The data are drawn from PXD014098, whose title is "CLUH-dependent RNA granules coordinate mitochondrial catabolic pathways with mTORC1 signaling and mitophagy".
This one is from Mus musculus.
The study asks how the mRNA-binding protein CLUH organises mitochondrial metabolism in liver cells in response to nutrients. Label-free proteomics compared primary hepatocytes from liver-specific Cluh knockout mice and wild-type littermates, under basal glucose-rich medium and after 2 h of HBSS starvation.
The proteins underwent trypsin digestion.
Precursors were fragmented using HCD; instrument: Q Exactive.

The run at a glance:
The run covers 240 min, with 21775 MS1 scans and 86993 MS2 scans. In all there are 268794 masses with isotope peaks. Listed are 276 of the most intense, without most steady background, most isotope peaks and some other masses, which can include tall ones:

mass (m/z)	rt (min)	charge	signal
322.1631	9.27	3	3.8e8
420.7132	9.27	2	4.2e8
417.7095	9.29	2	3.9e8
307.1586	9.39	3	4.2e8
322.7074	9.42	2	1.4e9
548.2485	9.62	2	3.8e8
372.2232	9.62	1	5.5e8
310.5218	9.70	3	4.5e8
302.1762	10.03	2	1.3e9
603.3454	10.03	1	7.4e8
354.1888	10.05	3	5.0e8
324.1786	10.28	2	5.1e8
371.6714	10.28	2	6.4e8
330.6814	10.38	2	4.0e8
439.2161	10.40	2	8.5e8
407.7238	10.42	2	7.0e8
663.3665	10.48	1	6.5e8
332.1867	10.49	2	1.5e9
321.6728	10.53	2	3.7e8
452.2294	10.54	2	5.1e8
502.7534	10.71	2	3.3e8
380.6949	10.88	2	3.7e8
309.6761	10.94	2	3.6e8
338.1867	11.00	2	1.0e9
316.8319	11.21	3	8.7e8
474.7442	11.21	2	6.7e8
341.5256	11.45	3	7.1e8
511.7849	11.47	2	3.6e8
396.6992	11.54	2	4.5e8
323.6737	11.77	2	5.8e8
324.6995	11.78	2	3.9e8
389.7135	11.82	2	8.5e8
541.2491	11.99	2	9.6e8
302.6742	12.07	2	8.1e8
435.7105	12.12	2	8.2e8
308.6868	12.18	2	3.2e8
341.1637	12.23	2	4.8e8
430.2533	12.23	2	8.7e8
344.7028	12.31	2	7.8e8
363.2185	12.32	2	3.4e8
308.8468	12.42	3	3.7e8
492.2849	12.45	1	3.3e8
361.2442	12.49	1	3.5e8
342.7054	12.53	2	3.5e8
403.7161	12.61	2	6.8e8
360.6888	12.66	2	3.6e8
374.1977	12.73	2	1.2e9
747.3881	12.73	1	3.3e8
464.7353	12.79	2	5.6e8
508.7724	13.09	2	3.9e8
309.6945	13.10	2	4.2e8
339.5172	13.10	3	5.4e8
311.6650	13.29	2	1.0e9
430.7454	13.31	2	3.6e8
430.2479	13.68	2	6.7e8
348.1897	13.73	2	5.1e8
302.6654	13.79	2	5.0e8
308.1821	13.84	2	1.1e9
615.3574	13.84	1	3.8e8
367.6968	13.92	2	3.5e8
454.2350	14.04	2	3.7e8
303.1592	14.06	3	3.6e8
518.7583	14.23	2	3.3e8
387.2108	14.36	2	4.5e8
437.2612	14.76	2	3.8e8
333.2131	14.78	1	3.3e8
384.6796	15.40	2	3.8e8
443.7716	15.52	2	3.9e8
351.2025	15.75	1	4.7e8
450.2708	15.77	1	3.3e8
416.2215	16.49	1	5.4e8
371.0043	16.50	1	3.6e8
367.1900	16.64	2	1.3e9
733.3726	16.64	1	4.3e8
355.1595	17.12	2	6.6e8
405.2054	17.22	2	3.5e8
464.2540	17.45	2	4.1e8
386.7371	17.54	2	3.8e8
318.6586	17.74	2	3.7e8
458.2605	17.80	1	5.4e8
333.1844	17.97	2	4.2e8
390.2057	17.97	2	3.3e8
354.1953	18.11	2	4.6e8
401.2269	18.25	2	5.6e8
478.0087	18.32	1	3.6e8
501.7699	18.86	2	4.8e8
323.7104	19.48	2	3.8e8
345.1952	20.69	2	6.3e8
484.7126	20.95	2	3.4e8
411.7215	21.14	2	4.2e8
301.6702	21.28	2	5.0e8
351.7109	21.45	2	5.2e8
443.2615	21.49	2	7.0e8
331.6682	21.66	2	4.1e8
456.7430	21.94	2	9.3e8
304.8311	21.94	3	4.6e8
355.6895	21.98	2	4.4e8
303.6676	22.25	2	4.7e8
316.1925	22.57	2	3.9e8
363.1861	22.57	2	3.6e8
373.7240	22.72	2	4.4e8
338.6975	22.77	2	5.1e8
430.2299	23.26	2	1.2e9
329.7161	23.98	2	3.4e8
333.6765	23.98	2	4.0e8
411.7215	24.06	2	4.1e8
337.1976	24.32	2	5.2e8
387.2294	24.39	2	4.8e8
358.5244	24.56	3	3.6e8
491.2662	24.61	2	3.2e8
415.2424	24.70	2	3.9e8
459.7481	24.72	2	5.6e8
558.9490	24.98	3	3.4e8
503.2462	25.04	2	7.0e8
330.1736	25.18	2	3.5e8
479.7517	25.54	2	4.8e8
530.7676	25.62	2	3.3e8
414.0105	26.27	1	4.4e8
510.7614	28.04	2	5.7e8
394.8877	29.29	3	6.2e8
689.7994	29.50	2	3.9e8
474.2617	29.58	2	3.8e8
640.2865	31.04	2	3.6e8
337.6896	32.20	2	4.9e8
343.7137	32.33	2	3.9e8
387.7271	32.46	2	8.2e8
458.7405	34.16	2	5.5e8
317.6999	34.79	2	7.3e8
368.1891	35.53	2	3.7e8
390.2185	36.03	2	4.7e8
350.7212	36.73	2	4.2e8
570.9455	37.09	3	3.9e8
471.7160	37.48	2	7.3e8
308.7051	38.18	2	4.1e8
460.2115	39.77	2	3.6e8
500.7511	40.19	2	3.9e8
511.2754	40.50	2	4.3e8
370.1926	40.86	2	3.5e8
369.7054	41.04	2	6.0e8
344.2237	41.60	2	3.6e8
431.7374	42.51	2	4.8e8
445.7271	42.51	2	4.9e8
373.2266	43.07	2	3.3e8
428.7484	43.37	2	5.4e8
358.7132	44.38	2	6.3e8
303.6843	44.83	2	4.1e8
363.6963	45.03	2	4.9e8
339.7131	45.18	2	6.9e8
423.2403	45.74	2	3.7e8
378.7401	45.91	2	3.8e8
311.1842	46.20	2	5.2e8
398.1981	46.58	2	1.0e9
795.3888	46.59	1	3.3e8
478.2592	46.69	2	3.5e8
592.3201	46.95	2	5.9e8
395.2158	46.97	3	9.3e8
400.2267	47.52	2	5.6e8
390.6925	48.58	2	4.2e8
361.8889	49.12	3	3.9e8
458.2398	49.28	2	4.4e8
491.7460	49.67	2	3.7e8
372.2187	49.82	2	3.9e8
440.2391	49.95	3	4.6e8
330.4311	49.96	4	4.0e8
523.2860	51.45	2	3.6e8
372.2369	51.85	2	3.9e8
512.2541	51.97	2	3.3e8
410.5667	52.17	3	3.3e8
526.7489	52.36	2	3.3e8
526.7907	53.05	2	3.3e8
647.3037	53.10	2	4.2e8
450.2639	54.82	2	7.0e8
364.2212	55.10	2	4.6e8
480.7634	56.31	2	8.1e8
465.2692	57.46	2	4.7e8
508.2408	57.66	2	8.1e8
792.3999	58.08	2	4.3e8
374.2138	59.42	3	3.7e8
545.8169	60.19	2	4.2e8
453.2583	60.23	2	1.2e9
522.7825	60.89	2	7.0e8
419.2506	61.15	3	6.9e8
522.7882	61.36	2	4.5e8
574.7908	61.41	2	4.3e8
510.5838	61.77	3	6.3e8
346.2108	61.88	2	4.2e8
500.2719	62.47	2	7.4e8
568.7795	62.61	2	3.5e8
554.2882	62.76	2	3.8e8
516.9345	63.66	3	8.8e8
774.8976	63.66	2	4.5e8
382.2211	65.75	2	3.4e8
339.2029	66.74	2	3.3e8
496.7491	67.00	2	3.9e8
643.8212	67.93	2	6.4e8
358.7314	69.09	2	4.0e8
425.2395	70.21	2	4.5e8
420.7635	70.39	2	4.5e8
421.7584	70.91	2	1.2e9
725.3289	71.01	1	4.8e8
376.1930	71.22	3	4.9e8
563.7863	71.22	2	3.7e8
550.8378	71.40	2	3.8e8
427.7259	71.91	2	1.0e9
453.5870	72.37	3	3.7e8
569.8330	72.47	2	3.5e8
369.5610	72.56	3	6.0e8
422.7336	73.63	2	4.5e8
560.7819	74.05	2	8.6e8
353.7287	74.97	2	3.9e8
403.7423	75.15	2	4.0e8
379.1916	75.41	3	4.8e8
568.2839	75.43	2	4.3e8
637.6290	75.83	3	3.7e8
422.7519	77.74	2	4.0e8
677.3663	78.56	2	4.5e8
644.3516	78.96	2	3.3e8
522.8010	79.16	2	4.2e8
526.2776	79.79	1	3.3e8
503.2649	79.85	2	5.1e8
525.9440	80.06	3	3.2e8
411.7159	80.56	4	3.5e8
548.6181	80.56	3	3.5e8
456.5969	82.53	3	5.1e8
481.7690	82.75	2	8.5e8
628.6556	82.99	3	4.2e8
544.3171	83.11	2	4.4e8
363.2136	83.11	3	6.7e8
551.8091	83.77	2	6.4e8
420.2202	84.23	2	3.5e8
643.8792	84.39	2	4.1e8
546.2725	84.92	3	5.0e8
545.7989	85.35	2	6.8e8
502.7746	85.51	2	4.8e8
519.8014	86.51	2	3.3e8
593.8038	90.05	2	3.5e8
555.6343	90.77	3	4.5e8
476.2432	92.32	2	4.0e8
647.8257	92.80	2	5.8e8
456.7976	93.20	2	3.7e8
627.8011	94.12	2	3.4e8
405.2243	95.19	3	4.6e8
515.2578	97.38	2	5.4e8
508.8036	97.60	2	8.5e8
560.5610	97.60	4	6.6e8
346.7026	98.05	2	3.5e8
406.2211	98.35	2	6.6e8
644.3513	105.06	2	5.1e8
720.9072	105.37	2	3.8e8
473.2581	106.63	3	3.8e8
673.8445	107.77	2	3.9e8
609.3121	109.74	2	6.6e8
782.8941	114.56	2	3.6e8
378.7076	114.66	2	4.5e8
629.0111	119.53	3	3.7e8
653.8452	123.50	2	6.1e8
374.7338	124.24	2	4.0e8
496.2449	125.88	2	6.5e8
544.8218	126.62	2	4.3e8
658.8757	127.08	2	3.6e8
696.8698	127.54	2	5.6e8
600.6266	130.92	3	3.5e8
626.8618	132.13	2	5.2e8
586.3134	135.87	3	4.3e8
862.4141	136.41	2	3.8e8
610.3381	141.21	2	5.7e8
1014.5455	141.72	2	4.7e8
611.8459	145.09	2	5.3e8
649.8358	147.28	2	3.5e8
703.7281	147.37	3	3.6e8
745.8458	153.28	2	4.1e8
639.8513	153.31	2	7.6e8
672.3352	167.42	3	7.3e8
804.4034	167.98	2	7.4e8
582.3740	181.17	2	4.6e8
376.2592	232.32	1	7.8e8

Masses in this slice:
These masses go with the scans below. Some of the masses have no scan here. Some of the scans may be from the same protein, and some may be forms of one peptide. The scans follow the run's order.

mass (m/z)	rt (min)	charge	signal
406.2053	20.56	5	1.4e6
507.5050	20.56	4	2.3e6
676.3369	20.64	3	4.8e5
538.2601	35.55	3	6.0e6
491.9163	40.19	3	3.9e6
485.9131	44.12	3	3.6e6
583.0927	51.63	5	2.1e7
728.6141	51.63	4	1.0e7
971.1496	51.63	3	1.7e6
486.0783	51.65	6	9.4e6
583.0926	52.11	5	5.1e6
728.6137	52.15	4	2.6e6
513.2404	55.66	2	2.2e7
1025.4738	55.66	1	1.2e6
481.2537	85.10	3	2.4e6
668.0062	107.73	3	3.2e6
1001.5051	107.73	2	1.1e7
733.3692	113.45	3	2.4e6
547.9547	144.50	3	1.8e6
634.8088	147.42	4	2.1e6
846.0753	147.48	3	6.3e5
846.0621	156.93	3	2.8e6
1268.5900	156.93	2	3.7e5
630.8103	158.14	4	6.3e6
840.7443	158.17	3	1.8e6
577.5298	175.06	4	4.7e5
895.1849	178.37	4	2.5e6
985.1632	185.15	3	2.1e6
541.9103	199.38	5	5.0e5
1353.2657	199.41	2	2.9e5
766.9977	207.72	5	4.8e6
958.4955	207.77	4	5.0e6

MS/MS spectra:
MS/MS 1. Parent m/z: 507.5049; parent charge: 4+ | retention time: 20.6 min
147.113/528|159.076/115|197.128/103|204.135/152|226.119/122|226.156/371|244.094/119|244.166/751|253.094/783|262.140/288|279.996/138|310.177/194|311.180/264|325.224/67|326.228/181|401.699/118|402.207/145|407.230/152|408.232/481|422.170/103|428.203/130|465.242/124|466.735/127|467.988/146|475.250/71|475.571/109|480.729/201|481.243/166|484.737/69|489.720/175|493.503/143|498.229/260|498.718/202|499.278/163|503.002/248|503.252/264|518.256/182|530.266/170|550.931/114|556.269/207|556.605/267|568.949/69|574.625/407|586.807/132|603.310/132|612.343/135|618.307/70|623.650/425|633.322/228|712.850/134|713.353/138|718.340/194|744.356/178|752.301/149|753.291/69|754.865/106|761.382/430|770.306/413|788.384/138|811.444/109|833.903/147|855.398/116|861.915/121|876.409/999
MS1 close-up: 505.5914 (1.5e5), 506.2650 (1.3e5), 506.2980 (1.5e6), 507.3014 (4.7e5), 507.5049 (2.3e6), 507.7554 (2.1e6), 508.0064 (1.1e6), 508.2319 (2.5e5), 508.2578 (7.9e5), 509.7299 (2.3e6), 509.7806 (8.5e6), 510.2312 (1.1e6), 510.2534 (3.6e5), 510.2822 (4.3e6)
Peak assignments:
147.113 → y1
262.140 → y2
475.250 → y4
603.310 → y5
718.340 → y6
855.398 → y7
428.203 → y7++
484.737 → y8++
402.207 → y10+++
574.625 → y14+++
623.650 → y15+++
467.988 → y15++++
159.076 → b2
480.729 → b8++
530.266 → b9++
586.807 → b10++
712.850 → b12++
475.571 → b12+++
518.256 → b13+++
833.903 → b14++
556.269 → b14+++
503.002 → p-H2O++++
503.252 → p-NH3++++
556.605 → b14+++ iso1
713.353 → b12++ iso1
Plausible peptides:
- GTFSHRHHVLHDQNVDK, probability 0.99
Source protein: 2-oxoglutarate dehydrogenase complex component E1 (Ogdh, Q60597)

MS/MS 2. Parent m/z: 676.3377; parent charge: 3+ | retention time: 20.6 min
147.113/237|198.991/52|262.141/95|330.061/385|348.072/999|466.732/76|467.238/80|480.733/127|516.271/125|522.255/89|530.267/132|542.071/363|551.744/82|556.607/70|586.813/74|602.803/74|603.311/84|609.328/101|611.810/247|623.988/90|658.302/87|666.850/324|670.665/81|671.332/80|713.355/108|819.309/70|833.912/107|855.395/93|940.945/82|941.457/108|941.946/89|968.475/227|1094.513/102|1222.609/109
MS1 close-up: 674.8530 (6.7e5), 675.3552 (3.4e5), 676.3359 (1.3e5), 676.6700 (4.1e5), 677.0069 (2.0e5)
Same neutral mass as scan 1, at another charge and at about the same time. The peaks in common include scan 1's b8++, b9++, b10++, b14++, y1, y2, y5 and y7.
Peak assignments:
147.113 → y1
262.141 → y2
603.311 → y5
855.395 → y7
968.475 → y8
602.803 → y10++
671.332 → y11++
480.733 → b8++
530.267 → b9++
586.813 → b10++
833.912 → b14++
940.945 → b16++
670.665 → p-NH3+++
Plausible peptides:
- GTFSHRHHVLHDQNVDK, probability 0.99
Source protein: 2-oxoglutarate dehydrogenase complex component E1 (Ogdh, Q60597)

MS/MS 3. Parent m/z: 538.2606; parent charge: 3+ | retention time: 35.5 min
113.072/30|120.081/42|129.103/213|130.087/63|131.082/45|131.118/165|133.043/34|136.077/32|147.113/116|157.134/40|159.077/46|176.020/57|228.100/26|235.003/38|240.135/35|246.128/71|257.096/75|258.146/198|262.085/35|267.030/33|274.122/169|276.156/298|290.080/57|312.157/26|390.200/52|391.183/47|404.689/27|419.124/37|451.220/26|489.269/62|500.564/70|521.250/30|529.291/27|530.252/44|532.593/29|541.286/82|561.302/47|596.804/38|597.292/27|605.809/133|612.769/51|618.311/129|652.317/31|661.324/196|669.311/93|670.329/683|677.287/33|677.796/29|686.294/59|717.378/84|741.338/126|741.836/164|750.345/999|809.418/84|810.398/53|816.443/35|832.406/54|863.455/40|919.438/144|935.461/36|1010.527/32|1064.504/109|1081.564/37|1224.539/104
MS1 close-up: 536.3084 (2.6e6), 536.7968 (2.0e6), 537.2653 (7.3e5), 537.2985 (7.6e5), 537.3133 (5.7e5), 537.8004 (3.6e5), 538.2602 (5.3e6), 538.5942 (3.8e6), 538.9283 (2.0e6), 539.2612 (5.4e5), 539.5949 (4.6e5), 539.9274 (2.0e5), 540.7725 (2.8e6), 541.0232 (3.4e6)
Peak assignments:
147.113 → y1
276.156 → y2
391.183 → y3
863.455 → y7
1010.527 → y8
1081.564 → y9
541.286 → y9++
605.809 → y10++
670.329 → y11++
750.345 → y12++
500.564 → y12+++
274.122 → b2
669.311 → b11++
129.103 → y1-H2O
130.087 → y1-NH3
258.146 → y2-H2O
596.804 → y10-H2O++
597.292 → y10-NH3++
661.324 → y11-H2O++
741.338 → y12-H2O++
741.836 → y12-NH3++
246.128 → a2
262.085 → C[+57.0215]E-CO internal
290.080 → C[+57.0215]E internal
419.124 → C[+57.0215]EE internal
120.081 → Imm-F
133.043 → Imm-C(cam)
Plausible peptides:
- IC[+57.0215]EEAFTRSKDEK, probability 0.99
Source protein: 2-oxoglutarate dehydrogenase complex component E1 (Ogdh, Q60597)

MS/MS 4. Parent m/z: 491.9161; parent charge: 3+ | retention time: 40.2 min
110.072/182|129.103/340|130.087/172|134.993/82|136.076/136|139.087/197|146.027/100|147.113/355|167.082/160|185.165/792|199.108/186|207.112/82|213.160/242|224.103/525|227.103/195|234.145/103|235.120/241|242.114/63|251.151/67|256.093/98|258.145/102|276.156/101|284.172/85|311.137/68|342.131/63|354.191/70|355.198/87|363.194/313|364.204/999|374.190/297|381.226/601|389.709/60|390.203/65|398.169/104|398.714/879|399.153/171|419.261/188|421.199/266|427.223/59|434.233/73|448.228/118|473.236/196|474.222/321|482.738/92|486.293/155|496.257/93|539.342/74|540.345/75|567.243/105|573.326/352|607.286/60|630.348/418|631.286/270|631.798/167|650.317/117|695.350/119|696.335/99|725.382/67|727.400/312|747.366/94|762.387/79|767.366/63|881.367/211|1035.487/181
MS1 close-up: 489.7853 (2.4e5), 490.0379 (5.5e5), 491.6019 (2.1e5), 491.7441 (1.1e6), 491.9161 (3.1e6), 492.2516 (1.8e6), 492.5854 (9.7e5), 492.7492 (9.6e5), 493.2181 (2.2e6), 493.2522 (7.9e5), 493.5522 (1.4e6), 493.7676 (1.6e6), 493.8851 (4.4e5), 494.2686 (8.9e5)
Peak assignments:
147.113 → y1
284.172 → y2
381.226 → y3
496.257 → y4
696.335 → y6
767.366 → y7
1035.487 → y10
631.286 → y12++
421.199 → y12+++
213.160 → b2
129.103 → y1-H2O
130.087 → y1-NH3
364.204 → y3-NH3
607.286 → y5-H2O
185.165 → a2
342.131 → Q[+0.9840]DP internal
398.169 → PENG internal
110.072 → Imm-H
Plausible peptides:
- VIPENGPAAQ[+0.9840]DPHK, probability 0.60
- VIPEN[+0.9840]GPAAQDPHK, probability 0.35
Source protein: 2-oxoglutarate dehydrogenase complex component E1 (Ogdh, Q60597)

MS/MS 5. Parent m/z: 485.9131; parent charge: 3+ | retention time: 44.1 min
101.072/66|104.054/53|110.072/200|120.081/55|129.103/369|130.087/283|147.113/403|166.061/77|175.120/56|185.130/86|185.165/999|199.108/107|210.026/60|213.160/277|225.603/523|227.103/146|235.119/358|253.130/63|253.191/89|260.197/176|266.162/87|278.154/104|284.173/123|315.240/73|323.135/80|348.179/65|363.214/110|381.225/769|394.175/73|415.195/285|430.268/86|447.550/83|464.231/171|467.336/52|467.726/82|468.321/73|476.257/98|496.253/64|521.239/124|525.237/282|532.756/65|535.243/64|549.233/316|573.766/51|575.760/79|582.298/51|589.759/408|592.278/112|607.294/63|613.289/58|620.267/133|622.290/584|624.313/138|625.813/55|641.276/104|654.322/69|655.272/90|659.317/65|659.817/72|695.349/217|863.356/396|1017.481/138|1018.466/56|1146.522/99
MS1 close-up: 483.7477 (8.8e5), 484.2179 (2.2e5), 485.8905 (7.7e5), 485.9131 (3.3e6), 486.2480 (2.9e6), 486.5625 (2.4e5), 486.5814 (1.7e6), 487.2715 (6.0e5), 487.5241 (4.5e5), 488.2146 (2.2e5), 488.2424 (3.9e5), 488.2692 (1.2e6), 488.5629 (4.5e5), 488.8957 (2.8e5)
Peak assignments:
147.113 → y1
284.173 → y2
381.225 → y3
496.253 → y4
624.313 → y5
695.349 → y6
348.179 → y6++
1017.481 → y10
1146.522 → y11
573.766 → y11++
622.290 → y12++
415.195 → y12+++
213.160 → b2
129.103 → y1-H2O
130.087 → y1-NH3
266.162 → y2-H2O
363.214 → y3-H2O
613.289 → y12-H2O++
185.165 → a2
199.108 → PE-CO internal
227.103 → PE internal
235.119 → PH internal
323.135 → N[-17.0265]GPA internal
549.233 → PEN[-17.0265]GPA internal
101.072 → Imm-Q
110.072 → Imm-H
Plausible peptides:
- VIPEN[-17.0265]GPAAQDPHK, probability 0.70
Source protein: 2-oxoglutarate dehydrogenase complex component E1 (Ogdh, Q60597), if the peptide is right

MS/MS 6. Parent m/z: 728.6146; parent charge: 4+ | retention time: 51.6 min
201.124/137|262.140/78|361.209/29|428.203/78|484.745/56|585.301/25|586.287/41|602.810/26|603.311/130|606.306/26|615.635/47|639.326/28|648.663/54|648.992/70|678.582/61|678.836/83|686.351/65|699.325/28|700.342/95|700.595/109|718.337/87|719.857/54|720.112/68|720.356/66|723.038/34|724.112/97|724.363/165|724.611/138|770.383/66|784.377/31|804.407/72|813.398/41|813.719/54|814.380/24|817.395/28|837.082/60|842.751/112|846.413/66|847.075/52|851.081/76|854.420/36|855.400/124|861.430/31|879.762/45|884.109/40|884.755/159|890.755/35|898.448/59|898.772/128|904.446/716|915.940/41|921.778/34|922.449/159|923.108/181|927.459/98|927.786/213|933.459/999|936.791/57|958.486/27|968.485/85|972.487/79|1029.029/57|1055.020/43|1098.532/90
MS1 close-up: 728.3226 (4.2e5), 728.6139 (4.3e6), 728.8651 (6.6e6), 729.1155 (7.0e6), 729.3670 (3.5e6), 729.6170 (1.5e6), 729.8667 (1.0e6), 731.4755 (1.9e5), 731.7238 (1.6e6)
Against scan 2, the neutral mass is about 884.44 Da heavier. Shared peaks include that scan's y2, y5, y7, y8 and y10++. Moved by the same mass, divided by the ion's charge: that scan's b9++ to 972.487 (b17++ here), b10++ to 1029.029 (b18++ here).
Peak assignments:
262.140 → y2
361.209 → y3
603.311 → y5
718.337 → y6
855.400 → y7
428.203 → y7++
968.485 → y8
484.745 → y8++
602.810 → y10++
861.430 → y14++
804.407 → y20+++
842.751 → y21+++
904.446 → y23+++
678.582 → y23++++
933.459 → y24+++
700.342 → y24++++
201.124 → b2
854.420 → b15++
615.635 → b16+++
972.487 → b17++
648.663 → b17+++
1029.029 → b18++
686.351 → b18+++
770.383 → b20+++
851.081 → b22+++
884.109 → b23+++
922.449 → b24+++
585.301 → y5-H2O
586.287 → y5-NH3
699.325 → b13-NH3++
724.112 → p-H2O++++
724.363 → p-NH3++++
648.992 → b17+++ iso1
678.836 → y23++++ iso1
700.595 → y24++++ iso1
724.611 → p-NH3++++ iso1
Plausible peptides:
- LSGQDVERGTFSHRHHVLHDQNVDK, probability 0.99
Source protein: 2-oxoglutarate dehydrogenase complex component E1 (Ogdh, Q60597)

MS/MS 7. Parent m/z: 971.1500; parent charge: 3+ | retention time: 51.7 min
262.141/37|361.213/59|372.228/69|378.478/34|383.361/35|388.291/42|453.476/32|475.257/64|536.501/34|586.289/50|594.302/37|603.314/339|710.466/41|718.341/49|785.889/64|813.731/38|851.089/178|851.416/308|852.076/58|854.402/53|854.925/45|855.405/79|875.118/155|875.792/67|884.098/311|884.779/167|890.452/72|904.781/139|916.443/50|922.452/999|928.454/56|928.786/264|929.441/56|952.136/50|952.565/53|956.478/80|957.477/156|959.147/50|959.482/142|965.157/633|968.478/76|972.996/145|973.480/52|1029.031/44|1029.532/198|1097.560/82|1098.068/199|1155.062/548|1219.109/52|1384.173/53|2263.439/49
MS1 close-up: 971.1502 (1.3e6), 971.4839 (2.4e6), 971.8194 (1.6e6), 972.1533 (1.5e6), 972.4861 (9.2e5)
The same neutral mass as scan 6, at another charge and at about the same time. Recurring here: that scan's b15++, b18++, y2, y3, y5, y6, y7 and y8.
Peak assignments:
262.141 → y2
361.213 → y3
475.257 → y4
603.314 → y5
718.341 → y6
855.405 → y7
968.478 → y8
785.889 → b14++
854.402 → b15++
1029.031 → b18++
1097.560 → b19++
1155.062 → b20++
1219.109 → b21++
586.289 → y5-NH3
594.302 → y10-NH3++
965.157 → p-H2O+++
1098.068 → b19++ iso1
Plausible peptides:
- LSGQDVERGTFSHRHHVLHDQNVDK, probability 0.90
Source protein: 2-oxoglutarate dehydrogenase complex component E1 (Ogdh, Q60597)

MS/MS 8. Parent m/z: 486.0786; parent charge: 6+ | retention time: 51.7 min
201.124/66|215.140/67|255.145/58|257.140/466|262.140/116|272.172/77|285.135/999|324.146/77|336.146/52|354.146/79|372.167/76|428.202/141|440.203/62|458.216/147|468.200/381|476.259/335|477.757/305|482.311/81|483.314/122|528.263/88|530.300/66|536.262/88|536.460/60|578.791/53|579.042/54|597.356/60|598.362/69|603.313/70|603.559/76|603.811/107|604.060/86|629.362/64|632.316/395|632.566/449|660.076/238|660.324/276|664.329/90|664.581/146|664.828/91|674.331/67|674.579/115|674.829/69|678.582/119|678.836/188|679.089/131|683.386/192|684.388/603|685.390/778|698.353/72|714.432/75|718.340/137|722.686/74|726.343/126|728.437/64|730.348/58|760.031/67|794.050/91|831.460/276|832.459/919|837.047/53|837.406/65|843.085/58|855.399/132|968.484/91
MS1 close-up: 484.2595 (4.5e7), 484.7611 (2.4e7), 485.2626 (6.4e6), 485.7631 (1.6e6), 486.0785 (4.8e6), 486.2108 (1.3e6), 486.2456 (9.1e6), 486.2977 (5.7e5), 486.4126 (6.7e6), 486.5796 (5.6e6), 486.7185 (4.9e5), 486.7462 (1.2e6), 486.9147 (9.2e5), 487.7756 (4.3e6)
Same neutral mass as scan 7, at another charge and at about the same time. Recurring here: that scan's y2, y5, y6, y7 and y8.
Peak assignments:
262.140 → y2
603.313 → y5
718.340 → y6
855.399 → y7
428.202 → y7++
968.484 → y8
201.124 → b2
Plausible peptides:
- LSGQDVERGTFSHRHHVLHDQNVDK, probability 0.90
Source protein: 2-oxoglutarate dehydrogenase complex component E1 (Ogdh, Q60597)

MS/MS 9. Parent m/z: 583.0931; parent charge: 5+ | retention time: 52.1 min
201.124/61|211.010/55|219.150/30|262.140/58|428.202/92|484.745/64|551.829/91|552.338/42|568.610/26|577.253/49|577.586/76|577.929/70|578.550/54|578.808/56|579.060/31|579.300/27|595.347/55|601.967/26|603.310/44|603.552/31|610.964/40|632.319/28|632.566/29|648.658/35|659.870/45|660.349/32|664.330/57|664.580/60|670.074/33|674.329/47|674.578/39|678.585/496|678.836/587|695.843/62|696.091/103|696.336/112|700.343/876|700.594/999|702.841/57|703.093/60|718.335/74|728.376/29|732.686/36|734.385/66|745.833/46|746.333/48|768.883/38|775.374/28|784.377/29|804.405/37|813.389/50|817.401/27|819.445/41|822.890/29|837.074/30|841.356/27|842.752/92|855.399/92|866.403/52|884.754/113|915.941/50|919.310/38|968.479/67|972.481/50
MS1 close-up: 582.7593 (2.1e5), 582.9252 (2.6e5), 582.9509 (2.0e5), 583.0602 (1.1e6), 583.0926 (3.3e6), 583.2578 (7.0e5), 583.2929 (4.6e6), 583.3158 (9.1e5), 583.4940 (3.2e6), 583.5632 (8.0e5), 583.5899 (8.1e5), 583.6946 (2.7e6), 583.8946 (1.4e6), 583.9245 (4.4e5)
Same neutral mass as scan 6, at another charge and at about the same time. Shared peaks include scan 6's y5, y6, y7, y7++, y8, y8++, y20+++ and y21+++.
Peak assignments:
262.140 → y2
603.310 → y5
718.335 → y6
855.399 → y7
428.202 → y7++
968.479 → y8
484.745 → y8++
728.376 → y18+++
804.405 → y20+++
842.752 → y21+++
201.124 → b2
972.481 → b17++
648.658 → b17+++
Plausible peptides:
- LSGQDVERGTFSHRHHVLHDQNVDK, probability 0.90
Source protein: 2-oxoglutarate dehydrogenase complex component E1 (Ogdh, Q60597)

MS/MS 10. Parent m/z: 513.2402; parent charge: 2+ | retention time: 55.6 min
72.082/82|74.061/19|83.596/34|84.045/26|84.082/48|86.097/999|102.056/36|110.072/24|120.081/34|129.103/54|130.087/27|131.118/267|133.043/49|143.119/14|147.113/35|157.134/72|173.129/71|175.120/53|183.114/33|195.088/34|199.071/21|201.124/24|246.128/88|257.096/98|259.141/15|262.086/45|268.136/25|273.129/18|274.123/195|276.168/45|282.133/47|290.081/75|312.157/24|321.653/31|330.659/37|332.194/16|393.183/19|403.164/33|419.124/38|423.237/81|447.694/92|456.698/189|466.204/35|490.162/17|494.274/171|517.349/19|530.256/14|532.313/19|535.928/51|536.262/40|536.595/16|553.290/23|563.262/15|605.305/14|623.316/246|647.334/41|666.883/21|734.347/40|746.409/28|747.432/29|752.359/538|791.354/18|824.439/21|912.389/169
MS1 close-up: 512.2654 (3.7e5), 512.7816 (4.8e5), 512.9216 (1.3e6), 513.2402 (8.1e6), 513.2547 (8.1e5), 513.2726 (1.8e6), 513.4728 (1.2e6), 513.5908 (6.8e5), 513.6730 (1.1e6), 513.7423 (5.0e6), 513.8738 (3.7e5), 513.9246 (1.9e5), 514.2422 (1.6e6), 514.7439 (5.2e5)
Against scan 3, this peptide measures about 587.29 Da lighter. The peaks in common include that scan's b2. Moved by the same mass, divided by the ion's charge: scan 3's y7 to 276.168 (y2 here), y8 to 423.237 (y3 here), y9 to 494.274 (y4 here), y12++ to 456.698 (y7++ here).
Peak assignments:
175.120 → y1
276.168 → y2
423.237 → y3
494.274 → y4
623.316 → y5
752.359 → y6
912.389 → y7
456.698 → y7++
274.123 → b2
403.164 → b3
259.141 → y2-NH3
605.305 → y5-H2O
734.347 → y6-H2O
447.694 → y7-H2O++
246.128 → a2
262.086 → C[+57.0215]E-CO internal
290.081 → C[+57.0215]E internal
419.124 → C[+57.0215]EE internal
490.162 → C[+57.0215]EEA internal
74.061 → Imm-T
84.045 → Imm-E-H2O
86.097 → Imm-L/I
102.056 → Imm-E
120.081 → Imm-F
133.043 → Imm-C(cam)
Plausible peptides:
- IC[+57.0215]EEAFTR, probability 0.99
Source protein: 2-oxoglutarate dehydrogenase complex component E1 (Ogdh, Q60597)

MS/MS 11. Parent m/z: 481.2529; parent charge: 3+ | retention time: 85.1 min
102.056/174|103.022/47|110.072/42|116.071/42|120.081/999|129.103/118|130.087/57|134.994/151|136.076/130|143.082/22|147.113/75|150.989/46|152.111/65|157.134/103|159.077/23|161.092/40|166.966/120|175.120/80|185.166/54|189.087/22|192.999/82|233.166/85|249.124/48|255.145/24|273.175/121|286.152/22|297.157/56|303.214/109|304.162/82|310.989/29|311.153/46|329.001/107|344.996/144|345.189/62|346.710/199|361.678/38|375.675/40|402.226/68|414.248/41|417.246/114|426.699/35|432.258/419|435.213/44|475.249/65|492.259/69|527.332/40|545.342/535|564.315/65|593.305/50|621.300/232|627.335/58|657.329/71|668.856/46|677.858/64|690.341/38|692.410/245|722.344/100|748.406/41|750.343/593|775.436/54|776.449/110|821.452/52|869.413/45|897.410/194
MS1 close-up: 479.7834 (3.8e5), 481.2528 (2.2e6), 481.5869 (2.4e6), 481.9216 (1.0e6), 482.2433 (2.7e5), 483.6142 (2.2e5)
Peak assignments:
147.113 → y1
303.214 → y2
152.111 → y2++
432.258 → y3
545.342 → y4
273.175 → y4++
692.410 → y5
346.710 → y5++
821.452 → y6
627.335 → y9++
677.858 → y10++
189.087 → b2
345.189 → b3
492.259 → b4
621.300 → b5
311.153 → b5++
750.343 → b6
375.675 → b6++
897.410 → b7
129.103 → y1-H2O
130.087 → y1-NH3
414.248 → y3-H2O
527.332 → y4-H2O
402.226 → y6-H2O++
668.856 → y10-H2O++
161.092 → a2
593.305 → a5
722.344 → a6
869.413 → a7
475.249 → p-H2O+++
286.152 → Q[+0.9840]R internal
102.056 → Imm-E
120.081 → Imm-F
Plausible peptides:
- STRFEEFLQ[+0.9840]RK, probability 0.98
Source protein: 2-oxoglutarate dehydrogenase complex component E1 (Ogdh, Q60597)

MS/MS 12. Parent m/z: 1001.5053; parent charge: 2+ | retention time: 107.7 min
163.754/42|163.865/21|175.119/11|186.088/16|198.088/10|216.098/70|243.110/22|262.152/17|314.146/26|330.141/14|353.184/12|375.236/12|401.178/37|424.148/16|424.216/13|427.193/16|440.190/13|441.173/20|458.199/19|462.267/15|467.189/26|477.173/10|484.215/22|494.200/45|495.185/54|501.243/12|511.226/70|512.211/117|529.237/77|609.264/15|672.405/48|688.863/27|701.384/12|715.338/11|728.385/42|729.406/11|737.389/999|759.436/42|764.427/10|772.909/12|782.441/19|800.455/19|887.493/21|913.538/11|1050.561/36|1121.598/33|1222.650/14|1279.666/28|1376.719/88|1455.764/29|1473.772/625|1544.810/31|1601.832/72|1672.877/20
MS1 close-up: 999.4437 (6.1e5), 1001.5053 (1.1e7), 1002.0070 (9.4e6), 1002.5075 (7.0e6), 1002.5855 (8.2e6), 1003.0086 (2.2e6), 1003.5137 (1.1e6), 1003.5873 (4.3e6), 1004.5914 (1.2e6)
Peak assignments:
175.119 → y1
262.152 → y2
375.236 → y3
462.267 → y4
672.405 → y6
759.436 → y7
887.493 → y8
1050.561 → y9
1121.598 → y10
1222.650 → y11
1279.666 → y12
1376.719 → y13
688.863 → y13++
1473.772 → y14
737.389 → y14++
1544.810 → y15
772.909 → y15++
1601.832 → y16
1672.877 → y17
216.098 → b2
330.141 → b3
401.178 → b4
458.199 → b5
529.237 → b6
1455.764 → y14-H2O
728.385 → y14-H2O++
198.088 → b2-H2O
440.190 → b5-H2O
441.173 → b5-NH3
511.226 → b6-H2O
512.211 → b6-NH3
609.264 → b7-NH3
501.243 → a6
186.088 → NA internal
243.110 → NAG internal
314.146 → NAGA internal
353.184 → PPGT internal
Plausible peptides:
- NTNAGAPPGTAYQSPLSLSR, probability 0.99
Source protein: 2-oxoglutarate dehydrogenase complex component E1 (Ogdh, Q60597)

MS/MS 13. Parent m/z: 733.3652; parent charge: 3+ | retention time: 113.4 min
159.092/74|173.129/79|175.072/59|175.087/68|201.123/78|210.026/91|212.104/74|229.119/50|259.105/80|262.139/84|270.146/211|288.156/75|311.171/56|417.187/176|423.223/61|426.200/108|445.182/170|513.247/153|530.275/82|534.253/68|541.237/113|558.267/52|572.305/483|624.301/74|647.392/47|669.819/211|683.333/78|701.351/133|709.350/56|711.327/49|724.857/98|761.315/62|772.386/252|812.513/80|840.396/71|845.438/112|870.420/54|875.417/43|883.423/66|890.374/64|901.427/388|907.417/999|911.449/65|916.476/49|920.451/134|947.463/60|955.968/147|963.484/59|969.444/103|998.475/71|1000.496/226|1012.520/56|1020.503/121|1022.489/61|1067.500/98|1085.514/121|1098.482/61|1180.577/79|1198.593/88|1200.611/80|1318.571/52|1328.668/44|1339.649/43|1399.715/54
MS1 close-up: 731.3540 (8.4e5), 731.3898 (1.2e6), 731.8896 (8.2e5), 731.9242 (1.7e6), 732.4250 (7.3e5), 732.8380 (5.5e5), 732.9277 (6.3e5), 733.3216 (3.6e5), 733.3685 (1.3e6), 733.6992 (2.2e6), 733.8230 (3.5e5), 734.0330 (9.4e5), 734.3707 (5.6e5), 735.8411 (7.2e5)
Peak assignments:
262.139 → y2
572.305 → y5
701.351 → y6
772.386 → y7
901.427 → y8
1000.496 → y9
1200.611 → y11
1328.668 → y12
1399.715 → y13
920.451 → y17++
955.968 → y18++
1012.520 → y19++
175.072 → b2
288.156 → b3
870.420 → b9
998.475 → b10
1085.514 → b11
1198.593 → b12
683.333 → y6-H2O
883.423 → y8-H2O
911.449 → y17-H2O++
947.463 → y18-NH3++
270.146 → b3-H2O
1067.500 → b11-H2O
534.253 → b11-H2O++
1180.577 → b12-H2O
173.129 → SL-CO internal
201.123 → SL internal
212.104 → PN internal
229.119 → VE internal
311.171 → PNV internal
426.200 → PNVD internal
Plausible peptides:
- SSLATMAHAQSLVEAQ[+0.9840]PNVDK, probability 0.99
Source protein: 2-oxoglutarate dehydrogenase complex component E1 (Ogdh, Q60597)

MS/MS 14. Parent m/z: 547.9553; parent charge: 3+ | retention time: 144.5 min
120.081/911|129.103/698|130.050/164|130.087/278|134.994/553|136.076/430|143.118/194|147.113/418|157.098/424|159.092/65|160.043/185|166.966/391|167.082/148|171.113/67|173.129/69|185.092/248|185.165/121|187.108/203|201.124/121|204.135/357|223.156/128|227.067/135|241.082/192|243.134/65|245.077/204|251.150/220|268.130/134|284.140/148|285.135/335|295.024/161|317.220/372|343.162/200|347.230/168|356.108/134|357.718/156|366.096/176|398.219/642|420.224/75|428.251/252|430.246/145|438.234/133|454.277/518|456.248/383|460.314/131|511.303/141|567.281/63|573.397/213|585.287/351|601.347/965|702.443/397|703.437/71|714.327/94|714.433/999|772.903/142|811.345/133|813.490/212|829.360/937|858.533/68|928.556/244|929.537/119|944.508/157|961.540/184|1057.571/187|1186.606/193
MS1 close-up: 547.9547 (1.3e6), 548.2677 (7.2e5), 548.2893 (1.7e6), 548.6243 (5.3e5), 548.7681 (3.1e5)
Peak assignments:
147.113 → y1
204.135 → y2
317.220 → y3
454.277 → y4
601.347 → y5
714.433 → y6
357.718 → y6++
1057.571 → y9
1186.606 → y10
772.903 → y14++
185.092 → b2
343.162 → b4
456.248 → b5
585.287 → b6
714.327 → b7
829.360 → b8
129.103 → y1-H2O
130.087 → y1-NH3
187.108 → y2-NH3
167.082 → b2-H2O
268.130 → b3-H2O
438.234 → b5-H2O
567.281 → b6-H2O
811.345 → b8-H2O
157.098 → a2
428.251 → a5
143.118 → GL-CO internal
171.113 → GL internal
223.156 → HI-CO internal
227.067 → ED-H2O internal
243.134 → LE internal
245.077 → ED internal
251.150 → HI internal
285.135 → FH internal
398.219 → LFH internal
511.303 → LFHI internal
120.081 → Imm-F
Plausible peptides:
- PSTGLEEDVLFHIGK, probability 0.99
Source protein: 2-oxoglutarate dehydrogenase complex component E1 (Ogdh, Q60597)

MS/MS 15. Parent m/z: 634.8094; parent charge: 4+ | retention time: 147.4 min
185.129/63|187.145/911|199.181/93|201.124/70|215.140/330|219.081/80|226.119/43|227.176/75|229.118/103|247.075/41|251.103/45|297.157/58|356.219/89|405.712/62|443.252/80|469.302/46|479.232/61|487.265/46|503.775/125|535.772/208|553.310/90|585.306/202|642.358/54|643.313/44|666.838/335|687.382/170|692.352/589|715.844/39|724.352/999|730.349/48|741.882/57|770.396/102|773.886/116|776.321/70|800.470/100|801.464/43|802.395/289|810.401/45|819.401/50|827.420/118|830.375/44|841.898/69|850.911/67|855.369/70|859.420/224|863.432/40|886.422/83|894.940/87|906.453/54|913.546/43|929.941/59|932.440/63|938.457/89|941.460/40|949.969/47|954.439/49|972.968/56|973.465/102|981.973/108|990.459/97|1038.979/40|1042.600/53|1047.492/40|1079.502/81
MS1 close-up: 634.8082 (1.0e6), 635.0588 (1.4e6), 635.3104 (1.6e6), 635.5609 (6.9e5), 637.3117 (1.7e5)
Peak assignments:
405.712 → y7++
479.232 → y8++
535.772 → y9++
585.306 → y10++
666.838 → y11++
724.352 → y12++
773.886 → y13++
802.395 → y14++
859.420 → y15++
894.940 → y16++
938.457 → y17++
981.973 → y18++
1047.492 → y19++
215.140 → b2
443.252 → b4
819.401 → b8
990.459 → b10
503.775 → y9-CH4SO++
553.310 → y10-CH4SO++
692.352 → y12-CH4SO++
715.844 → y12-NH3++
770.396 → y14-CH4SO++
827.420 → y15-CH4SO++
850.911 → y15-NH3++
886.422 → y16-NH3++
906.453 → y17-CH4SO++
929.941 → y17-NH3++
949.969 → y18-CH4SO++
972.968 → y18-H2O++
973.465 → y18-NH3++
1038.979 → y19-NH3++
643.313 → b6-H2O
730.349 → b7-H2O
187.145 → a2
199.181 → II-CO internal
201.124 → ID-CO internal
219.081 → MS internal
227.176 → II internal
229.118 → ID internal
247.075 → DM internal
Plausible peptides:
- TIIDMSSANGVDYVIM[+15.9949]GMPHRGR, probability 0.90
- TIIDMSSANGVDYVIMGM[+15.9949]PHRGR, probability 0.10
Source protein: 2-oxoglutarate dehydrogenase complex component E1 (Ogdh, Q60597)

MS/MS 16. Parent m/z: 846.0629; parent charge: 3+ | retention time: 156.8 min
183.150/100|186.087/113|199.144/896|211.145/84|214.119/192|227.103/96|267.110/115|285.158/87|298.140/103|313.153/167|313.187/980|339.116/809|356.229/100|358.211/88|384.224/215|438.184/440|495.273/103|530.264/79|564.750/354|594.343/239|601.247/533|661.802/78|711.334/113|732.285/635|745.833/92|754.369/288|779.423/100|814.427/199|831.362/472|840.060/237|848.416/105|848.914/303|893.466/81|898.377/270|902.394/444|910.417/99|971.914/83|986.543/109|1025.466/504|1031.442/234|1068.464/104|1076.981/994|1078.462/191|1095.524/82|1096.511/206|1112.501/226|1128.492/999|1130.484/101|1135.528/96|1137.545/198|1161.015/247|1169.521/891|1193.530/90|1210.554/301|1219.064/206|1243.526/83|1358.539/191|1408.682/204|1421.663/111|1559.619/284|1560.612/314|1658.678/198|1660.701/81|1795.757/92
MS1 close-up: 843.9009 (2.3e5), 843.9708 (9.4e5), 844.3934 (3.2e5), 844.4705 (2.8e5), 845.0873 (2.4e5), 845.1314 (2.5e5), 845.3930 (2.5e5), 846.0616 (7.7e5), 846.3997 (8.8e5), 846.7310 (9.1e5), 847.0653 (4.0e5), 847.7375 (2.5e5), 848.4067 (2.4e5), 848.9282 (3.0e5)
Peak assignments:
831.362 → y6
902.394 → y7
1031.442 → y8
1128.492 → y9
564.750 → y9++
1243.526 → y10
1358.539 → y11
1559.619 → y13
1658.678 → y14
1795.757 → y15
898.377 → y15++
971.914 → y16++
1076.981 → y18++
1112.501 → y19++
1169.521 → y20++
1219.064 → y21++
199.144 → b2
313.187 → b3
384.224 → b4
1408.682 → b13
1068.464 → y18-NH3++
1161.015 → y20-NH3++
1210.554 → y21-NH3++
356.229 → a4
840.060 → p-H2O+++
186.087 → NA internal
211.145 → PI internal
214.119 → VN internal
227.103 → PE internal
298.140 → PEA internal
358.211 → PIF internal
1560.612 → y13 iso1
Plausible peptides:
- VVNAPIFHVNSDDPEAVM[+31.9898]YVC[+57.0215]K, probability 0.85
Source protein: 2-oxoglutarate dehydrogenase complex component E1 (Ogdh, Q60597)

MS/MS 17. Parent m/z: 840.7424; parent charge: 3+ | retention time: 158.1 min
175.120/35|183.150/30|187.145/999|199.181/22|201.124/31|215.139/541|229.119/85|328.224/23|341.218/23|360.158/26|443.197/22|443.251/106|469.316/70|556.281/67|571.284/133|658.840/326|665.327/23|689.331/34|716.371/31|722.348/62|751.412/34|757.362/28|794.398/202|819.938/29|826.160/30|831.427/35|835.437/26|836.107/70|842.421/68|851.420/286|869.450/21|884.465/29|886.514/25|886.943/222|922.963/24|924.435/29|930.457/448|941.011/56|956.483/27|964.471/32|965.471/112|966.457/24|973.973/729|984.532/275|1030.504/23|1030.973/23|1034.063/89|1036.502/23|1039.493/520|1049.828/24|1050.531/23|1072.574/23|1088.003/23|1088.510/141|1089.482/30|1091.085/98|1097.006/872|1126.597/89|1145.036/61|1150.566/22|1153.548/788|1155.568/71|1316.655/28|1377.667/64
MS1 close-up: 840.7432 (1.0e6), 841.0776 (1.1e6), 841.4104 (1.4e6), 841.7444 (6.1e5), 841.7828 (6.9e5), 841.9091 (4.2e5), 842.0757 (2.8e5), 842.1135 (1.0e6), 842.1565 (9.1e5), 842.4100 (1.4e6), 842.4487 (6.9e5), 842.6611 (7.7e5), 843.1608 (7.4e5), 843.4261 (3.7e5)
Relative to scan 15, this peptide measures about 16.00 Da lighter. Recurring here: that scan's b2 and b4. Shifted by that mass, divided by the ion's charge: that scan's y11++ to 658.840, y14++ to 794.398, y15++ to 851.420, y16++ to 886.943, y17++ to 930.457.
Peak assignments:
175.120 → y1
658.840 → y11++
794.398 → y14++
851.420 → y15++
886.943 → y16++
930.457 → y17++
973.973 → y18++
1039.493 → y19++
1097.006 → y20++
1153.548 → y21++
215.139 → b2
328.224 → b3
443.251 → b4
924.435 → y8-NH3
842.421 → y15-H2O++
1030.973 → y19-NH3++
1088.003 → y20-H2O++
556.281 → b5-H2O
187.145 → a2
201.124 → ID-CO internal
229.119 → ID internal
360.158 → IDM internal
Plausible peptides:
- TIIDMSSANGVDYVIMGMPHRGR, probability 0.99
Source protein: 2-oxoglutarate dehydrogenase complex component E1 (Ogdh, Q60597)

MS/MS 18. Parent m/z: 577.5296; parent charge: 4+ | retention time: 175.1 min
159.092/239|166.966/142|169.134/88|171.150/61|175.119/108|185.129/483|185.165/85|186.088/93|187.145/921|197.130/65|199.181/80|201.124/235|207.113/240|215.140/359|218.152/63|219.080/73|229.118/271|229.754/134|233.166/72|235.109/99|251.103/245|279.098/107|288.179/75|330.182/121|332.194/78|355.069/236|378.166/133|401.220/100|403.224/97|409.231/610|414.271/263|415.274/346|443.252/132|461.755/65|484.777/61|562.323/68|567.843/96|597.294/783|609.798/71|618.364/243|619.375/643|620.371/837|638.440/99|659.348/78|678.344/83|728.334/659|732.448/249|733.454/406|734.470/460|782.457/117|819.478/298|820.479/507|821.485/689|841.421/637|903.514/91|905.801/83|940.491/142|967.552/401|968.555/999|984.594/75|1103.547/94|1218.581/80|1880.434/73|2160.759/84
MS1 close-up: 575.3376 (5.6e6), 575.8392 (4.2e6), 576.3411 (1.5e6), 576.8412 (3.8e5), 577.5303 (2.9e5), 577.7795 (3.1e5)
Relative to scan 17, this peptide measures about 213.12 Da lighter. Recurring here: scan 17's b2, b4 and y1.
Peak assignments:
175.119 → y1
409.231 → y3
597.294 → y5
728.334 → y6
841.421 → y7
940.491 → y8
1103.547 → y9
1218.581 → y10
609.798 → y10++
215.140 → b2
443.252 → b4
197.130 → b2-H2O
187.145 → a2
378.166 → VDY internal
401.220 → VIMG internal
Plausible peptides:
- TIIDMSSANGVDYVIMGMPHR, probability 0.99
Source protein: 2-oxoglutarate dehydrogenase complex component E1 (Ogdh, Q60597)

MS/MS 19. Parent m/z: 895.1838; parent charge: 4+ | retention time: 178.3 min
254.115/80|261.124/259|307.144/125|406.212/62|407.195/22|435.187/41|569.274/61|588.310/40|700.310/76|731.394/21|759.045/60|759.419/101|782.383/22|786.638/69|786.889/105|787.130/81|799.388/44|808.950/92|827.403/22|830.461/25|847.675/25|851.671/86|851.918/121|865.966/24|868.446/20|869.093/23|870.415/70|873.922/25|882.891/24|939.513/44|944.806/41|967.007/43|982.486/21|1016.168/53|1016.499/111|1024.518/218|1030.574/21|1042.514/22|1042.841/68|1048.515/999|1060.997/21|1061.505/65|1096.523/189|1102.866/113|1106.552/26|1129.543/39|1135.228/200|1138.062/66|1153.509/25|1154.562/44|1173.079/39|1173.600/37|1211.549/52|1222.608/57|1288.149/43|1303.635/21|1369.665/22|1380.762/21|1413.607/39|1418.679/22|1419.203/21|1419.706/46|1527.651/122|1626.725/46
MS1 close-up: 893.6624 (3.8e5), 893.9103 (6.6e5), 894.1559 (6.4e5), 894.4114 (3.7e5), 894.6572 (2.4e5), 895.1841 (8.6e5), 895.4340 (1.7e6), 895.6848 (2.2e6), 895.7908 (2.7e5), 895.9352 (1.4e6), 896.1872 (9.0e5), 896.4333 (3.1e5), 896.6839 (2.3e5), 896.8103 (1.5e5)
Peak assignments:
307.144 → y2
406.212 → y3
569.274 → y4
700.310 → y5
799.388 → y6
870.415 → y7
1096.523 → y9
1211.549 → y10
1413.607 → y12
1527.651 → y13
1626.725 → y14
1060.997 → y18++
982.486 → y26+++
1016.168 → y27+++
1048.515 → y28+++
1102.866 → y29+++
827.403 → y29++++
1135.228 → y30+++
851.671 → y30++++
435.187 → b4
1173.600 → b11
254.115 → b3-H2O
1369.665 → b13-NH3
407.195 → a4
261.124 → PY internal
851.918 → y30++++ iso1
1016.499 → y27+++ iso1
Plausible peptides:
- SSPYPTDVARVVNAPIFHVNSDDPEAVMYVC[+57.0215]K, probability 0.99
Source protein: 2-oxoglutarate dehydrogenase complex component E1 (Ogdh, Q60597)

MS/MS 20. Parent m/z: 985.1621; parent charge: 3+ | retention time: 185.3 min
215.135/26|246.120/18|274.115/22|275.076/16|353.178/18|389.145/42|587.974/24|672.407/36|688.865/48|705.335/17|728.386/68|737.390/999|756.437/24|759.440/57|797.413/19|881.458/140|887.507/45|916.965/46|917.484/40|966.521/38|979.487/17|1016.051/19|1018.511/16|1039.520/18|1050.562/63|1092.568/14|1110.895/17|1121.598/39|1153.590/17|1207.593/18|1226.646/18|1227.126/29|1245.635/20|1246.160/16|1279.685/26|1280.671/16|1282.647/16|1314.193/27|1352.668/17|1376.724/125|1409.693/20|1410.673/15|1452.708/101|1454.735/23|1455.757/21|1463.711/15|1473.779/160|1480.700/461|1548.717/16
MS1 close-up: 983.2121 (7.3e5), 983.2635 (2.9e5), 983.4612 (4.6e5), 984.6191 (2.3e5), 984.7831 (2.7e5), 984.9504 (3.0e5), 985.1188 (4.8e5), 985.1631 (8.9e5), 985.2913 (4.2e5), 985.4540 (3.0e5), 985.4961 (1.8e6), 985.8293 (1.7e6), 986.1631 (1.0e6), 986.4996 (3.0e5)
Relative to scan 12, this peptide measures about 951.47 Da heavier. The peaks in common include that scan's y8, y9, y10, y12, y13, y13++, y14 and y14++. Moved by the same mass: that scan's b6 to 1480.700 (b13 here).
Peak assignments:
672.407 → y6
759.440 → y7
887.507 → y8
1050.562 → y9
1121.598 → y10
1279.685 → y12
1376.724 → y13
688.865 → y13++
1473.779 → y14
737.390 → y14++
274.115 → b2
389.145 → b3
705.335 → b12++
1480.700 → b13
1455.757 → y14-H2O
728.386 → y14-H2O++
1452.708 → a13
979.487 → p-NH3+++
Plausible peptides:
- SWDIFFRNTNAGAPPGTAYQSPLSLSR, probability 0.90
Source protein: 2-oxoglutarate dehydrogenase complex component E1 (Ogdh, Q60597)

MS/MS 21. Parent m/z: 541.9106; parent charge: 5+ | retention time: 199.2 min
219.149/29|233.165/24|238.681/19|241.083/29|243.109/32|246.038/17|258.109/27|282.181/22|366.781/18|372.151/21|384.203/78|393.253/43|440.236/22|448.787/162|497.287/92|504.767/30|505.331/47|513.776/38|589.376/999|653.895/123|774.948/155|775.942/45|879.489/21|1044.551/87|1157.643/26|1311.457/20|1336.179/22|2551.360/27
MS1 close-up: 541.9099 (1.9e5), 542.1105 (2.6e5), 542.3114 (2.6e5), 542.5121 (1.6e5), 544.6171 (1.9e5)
Peak assignments:
448.787 → y7++
505.331 → y8++
589.376 → y10++
393.253 → y10+++
653.895 → y11++
774.948 → y14++
384.203 → b3
497.287 → b4
1044.551 → b9
1157.643 → b10
440.236 → b8-H2O++
513.776 → b9-H2O++
219.149 → a2
243.109 → GGQ internal
258.109 → QE internal
282.181 → PAL internal
372.151 → GGQE internal
Plausible peptides:
- VFHLPTTTFIGGQEPALPLREIIR, probability 0.90
Source protein: 2-oxoglutarate dehydrogenase complex component E1 (Ogdh, Q60597)

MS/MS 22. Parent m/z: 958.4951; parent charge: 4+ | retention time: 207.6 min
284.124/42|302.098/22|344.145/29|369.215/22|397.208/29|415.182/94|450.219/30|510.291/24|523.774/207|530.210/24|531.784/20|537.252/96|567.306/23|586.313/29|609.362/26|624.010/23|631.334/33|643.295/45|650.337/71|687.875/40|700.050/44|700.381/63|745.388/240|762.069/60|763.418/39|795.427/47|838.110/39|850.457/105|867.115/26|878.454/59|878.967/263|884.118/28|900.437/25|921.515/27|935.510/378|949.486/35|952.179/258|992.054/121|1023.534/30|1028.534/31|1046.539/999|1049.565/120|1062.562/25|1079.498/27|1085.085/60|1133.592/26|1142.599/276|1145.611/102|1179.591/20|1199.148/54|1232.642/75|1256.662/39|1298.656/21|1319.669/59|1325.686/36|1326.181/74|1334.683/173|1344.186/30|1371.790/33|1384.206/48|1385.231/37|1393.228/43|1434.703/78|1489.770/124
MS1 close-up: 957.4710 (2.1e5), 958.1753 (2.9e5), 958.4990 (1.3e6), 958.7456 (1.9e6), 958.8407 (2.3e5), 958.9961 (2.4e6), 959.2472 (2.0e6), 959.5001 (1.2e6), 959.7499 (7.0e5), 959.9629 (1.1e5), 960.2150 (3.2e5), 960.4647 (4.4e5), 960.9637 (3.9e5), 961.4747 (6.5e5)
Peak assignments:
450.219 → y4
537.252 → y5
650.337 → y6
763.418 → y7
878.454 → y8
949.486 → y9
1046.539 → y10
523.774 → y10++
1145.611 → y11
1232.642 → y12
1319.669 → y13
1434.703 → y14
1062.562 → b9
531.784 → b9++
1133.592 → b10
567.306 → b10++
631.334 → b11++
687.875 → b12++
1489.770 → b13
745.388 → b13++
850.457 → b15++
878.967 → b16++
586.313 → b16+++
935.510 → b17++
624.010 → b17+++
992.054 → b18++
1049.565 → b19++
700.050 → b19+++
1085.085 → b20++
1142.599 → b21++
762.069 → b21+++
1199.148 → b22++
1256.662 → b23++
838.110 → b23+++
867.115 → b24+++
1393.228 → b26++
1028.534 → y10-H2O
1334.683 → b25-H2O++
1384.206 → b26-H2O++
284.124 → PAD internal
302.098 → DAD internal
344.145 → DLD internal
397.208 → PADI internal
415.182 → LDAD internal
510.291 → PADII internal
609.362 → PLGILD internal
700.381 → b19+++ iso1
Plausible peptides:
- AYQIRGHHVAQLDPLGILDADLDSSVPADIISSTDK, probability 0.99
Source protein: 2-oxoglutarate dehydrogenase complex component E1 (Ogdh, Q60597)

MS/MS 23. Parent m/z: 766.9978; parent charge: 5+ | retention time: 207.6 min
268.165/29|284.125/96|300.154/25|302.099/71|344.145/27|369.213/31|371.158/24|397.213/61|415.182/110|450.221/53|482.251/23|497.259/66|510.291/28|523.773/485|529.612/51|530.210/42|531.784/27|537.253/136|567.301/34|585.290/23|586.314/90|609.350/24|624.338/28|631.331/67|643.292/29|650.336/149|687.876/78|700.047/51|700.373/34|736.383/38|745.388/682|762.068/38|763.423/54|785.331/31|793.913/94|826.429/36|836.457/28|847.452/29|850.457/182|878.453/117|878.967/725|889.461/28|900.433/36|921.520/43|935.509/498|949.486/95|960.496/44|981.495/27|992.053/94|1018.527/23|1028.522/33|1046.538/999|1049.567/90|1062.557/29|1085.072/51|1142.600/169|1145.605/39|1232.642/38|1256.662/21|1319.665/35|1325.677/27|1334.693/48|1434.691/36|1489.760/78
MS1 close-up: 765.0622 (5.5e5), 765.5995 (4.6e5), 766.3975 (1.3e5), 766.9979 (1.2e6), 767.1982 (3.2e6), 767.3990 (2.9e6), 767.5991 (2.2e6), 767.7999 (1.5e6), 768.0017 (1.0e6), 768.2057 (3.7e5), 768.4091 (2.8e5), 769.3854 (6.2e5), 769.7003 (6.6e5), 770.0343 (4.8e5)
The same neutral mass as scan 22, in a different charge state and at about the same time. The peaks in common include that scan's y8, y9, y10, y10++, y11, y12, y13 and y14.
Peak assignments:
450.221 → y4
537.253 → y5
650.336 → y6
763.423 → y7
878.453 → y8
949.486 → y9
1046.538 → y10
523.773 → y10++
1145.605 → y11
1232.642 → y12
1319.665 → y13
1434.691 → y14
981.495 → y19++
826.429 → b7
482.251 → b8++
1062.557 → b9
531.784 → b9++
567.301 → b10++
631.331 → b11++
687.876 → b12++
1489.760 → b13
745.388 → b13++
497.259 → b13+++
793.913 → b14++
529.612 → b14+++
850.457 → b15++
878.967 → b16++
586.314 → b16+++
935.509 → b17++
992.053 → b18++
1049.567 → b19++
700.047 → b19+++
1085.072 → b20++
1142.600 → b21++
762.068 → b21+++
1256.662 → b23++
1028.522 → y10-H2O
736.383 → b13-H2O++
1334.693 → b25-H2O++
268.165 → PLG internal
284.125 → PAD internal
300.154 → LDA internal
302.099 → DAD internal
344.145 → DLD internal
415.182 → LDAD internal
510.291 → PADII internal
Plausible peptides:
- AYQIRGHHVAQLDPLGILDADLDSSVPADIISSTDK, probability 0.99
Source protein: 2-oxoglutarate dehydrogenase complex component E1 (Ogdh, Q60597)

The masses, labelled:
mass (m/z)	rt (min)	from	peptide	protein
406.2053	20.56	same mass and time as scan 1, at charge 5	GTFSHRHHVLHDQNVDK	Ogdh
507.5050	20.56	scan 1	GTFSHRHHVLHDQNVDK	Ogdh
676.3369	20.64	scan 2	GTFSHRHHVLHDQNVDK	Ogdh
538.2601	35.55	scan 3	IC[+57.0215]EEAFTRSKDEK	Ogdh
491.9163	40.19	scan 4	VIPENGPAAQ[+0.9840]DPHK (site uncertain)	Ogdh
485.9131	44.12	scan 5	VIPEN[-17.0265]GPAAQDPHK (uncertain)	Ogdh, if the peptide is right
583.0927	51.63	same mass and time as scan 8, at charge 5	LSGQDVERGTFSHRHHVLHDQNVDK	Ogdh
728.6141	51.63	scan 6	LSGQDVERGTFSHRHHVLHDQNVDK	Ogdh
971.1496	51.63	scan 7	LSGQDVERGTFSHRHHVLHDQNVDK	Ogdh
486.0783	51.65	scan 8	LSGQDVERGTFSHRHHVLHDQNVDK	Ogdh
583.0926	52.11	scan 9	LSGQDVERGTFSHRHHVLHDQNVDK	Ogdh
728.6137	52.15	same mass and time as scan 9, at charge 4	LSGQDVERGTFSHRHHVLHDQNVDK	Ogdh
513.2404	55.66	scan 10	IC[+57.0215]EEAFTR	Ogdh
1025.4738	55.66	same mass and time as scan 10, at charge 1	IC[+57.0215]EEAFTR	Ogdh
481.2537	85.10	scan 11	STRFEEFLQ[+0.9840]RK	Ogdh
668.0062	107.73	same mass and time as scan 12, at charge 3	NTNAGAPPGTAYQSPLSLSR	Ogdh
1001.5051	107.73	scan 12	NTNAGAPPGTAYQSPLSLSR	Ogdh
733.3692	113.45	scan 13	SSLATMAHAQSLVEAQ[+0.9840]PNVDK	Ogdh
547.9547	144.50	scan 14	PSTGLEEDVLFHIGK	Ogdh
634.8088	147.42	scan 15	TIIDMSSANGVDYVIM[+15.9949]GMPHRGR (site uncertain)	Ogdh
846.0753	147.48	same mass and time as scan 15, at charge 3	TIIDMSSANGVDYVIM[+15.9949]GMPHRGR (site uncertain)	Ogdh
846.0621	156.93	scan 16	VVNAPIFHVNSDDPEAVM[+31.9898]YVC[+57.0215]K	Ogdh
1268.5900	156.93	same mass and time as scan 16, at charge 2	VVNAPIFHVNSDDPEAVM[+31.9898]YVC[+57.0215]K	Ogdh
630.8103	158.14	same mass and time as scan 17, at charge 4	TIIDMSSANGVDYVIMGMPHRGR	Ogdh
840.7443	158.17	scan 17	TIIDMSSANGVDYVIMGMPHRGR	Ogdh
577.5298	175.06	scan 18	TIIDMSSANGVDYVIMGMPHR	Ogdh
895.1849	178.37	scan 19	SSPYPTDVARVVNAPIFHVNSDDPEAVMYVC[+57.0215]K	Ogdh
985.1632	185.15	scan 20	SWDIFFRNTNAGAPPGTAYQSPLSLSR	Ogdh
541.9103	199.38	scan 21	VFHLPTTTFIGGQEPALPLREIIR	Ogdh
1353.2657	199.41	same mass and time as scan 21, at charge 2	VFHLPTTTFIGGQEPALPLREIIR	Ogdh
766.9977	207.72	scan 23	AYQIRGHHVAQLDPLGILDADLDSSVPADIISSTDK	Ogdh
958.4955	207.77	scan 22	AYQIRGHHVAQLDPLGILDADLDSSVPADIISSTDK	Ogdh

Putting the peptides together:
- Scans 1, 2, 3, 4, 6, 7, 8, 9, 10, 11, 12, 13, 14, 15, 16, 17, 18, 19, 20, 21, 22 and 23: 16 peptides of 2-oxoglutarate dehydrogenase complex component E1 (Ogdh, Q60597). These scans cover residues 75-122, 136-171, 185-208, 261-271, 292-314, 457-488, 565-577, 605-619, 673-697 and 884-897 of its 1023 residues. Scan 5 may belong here too.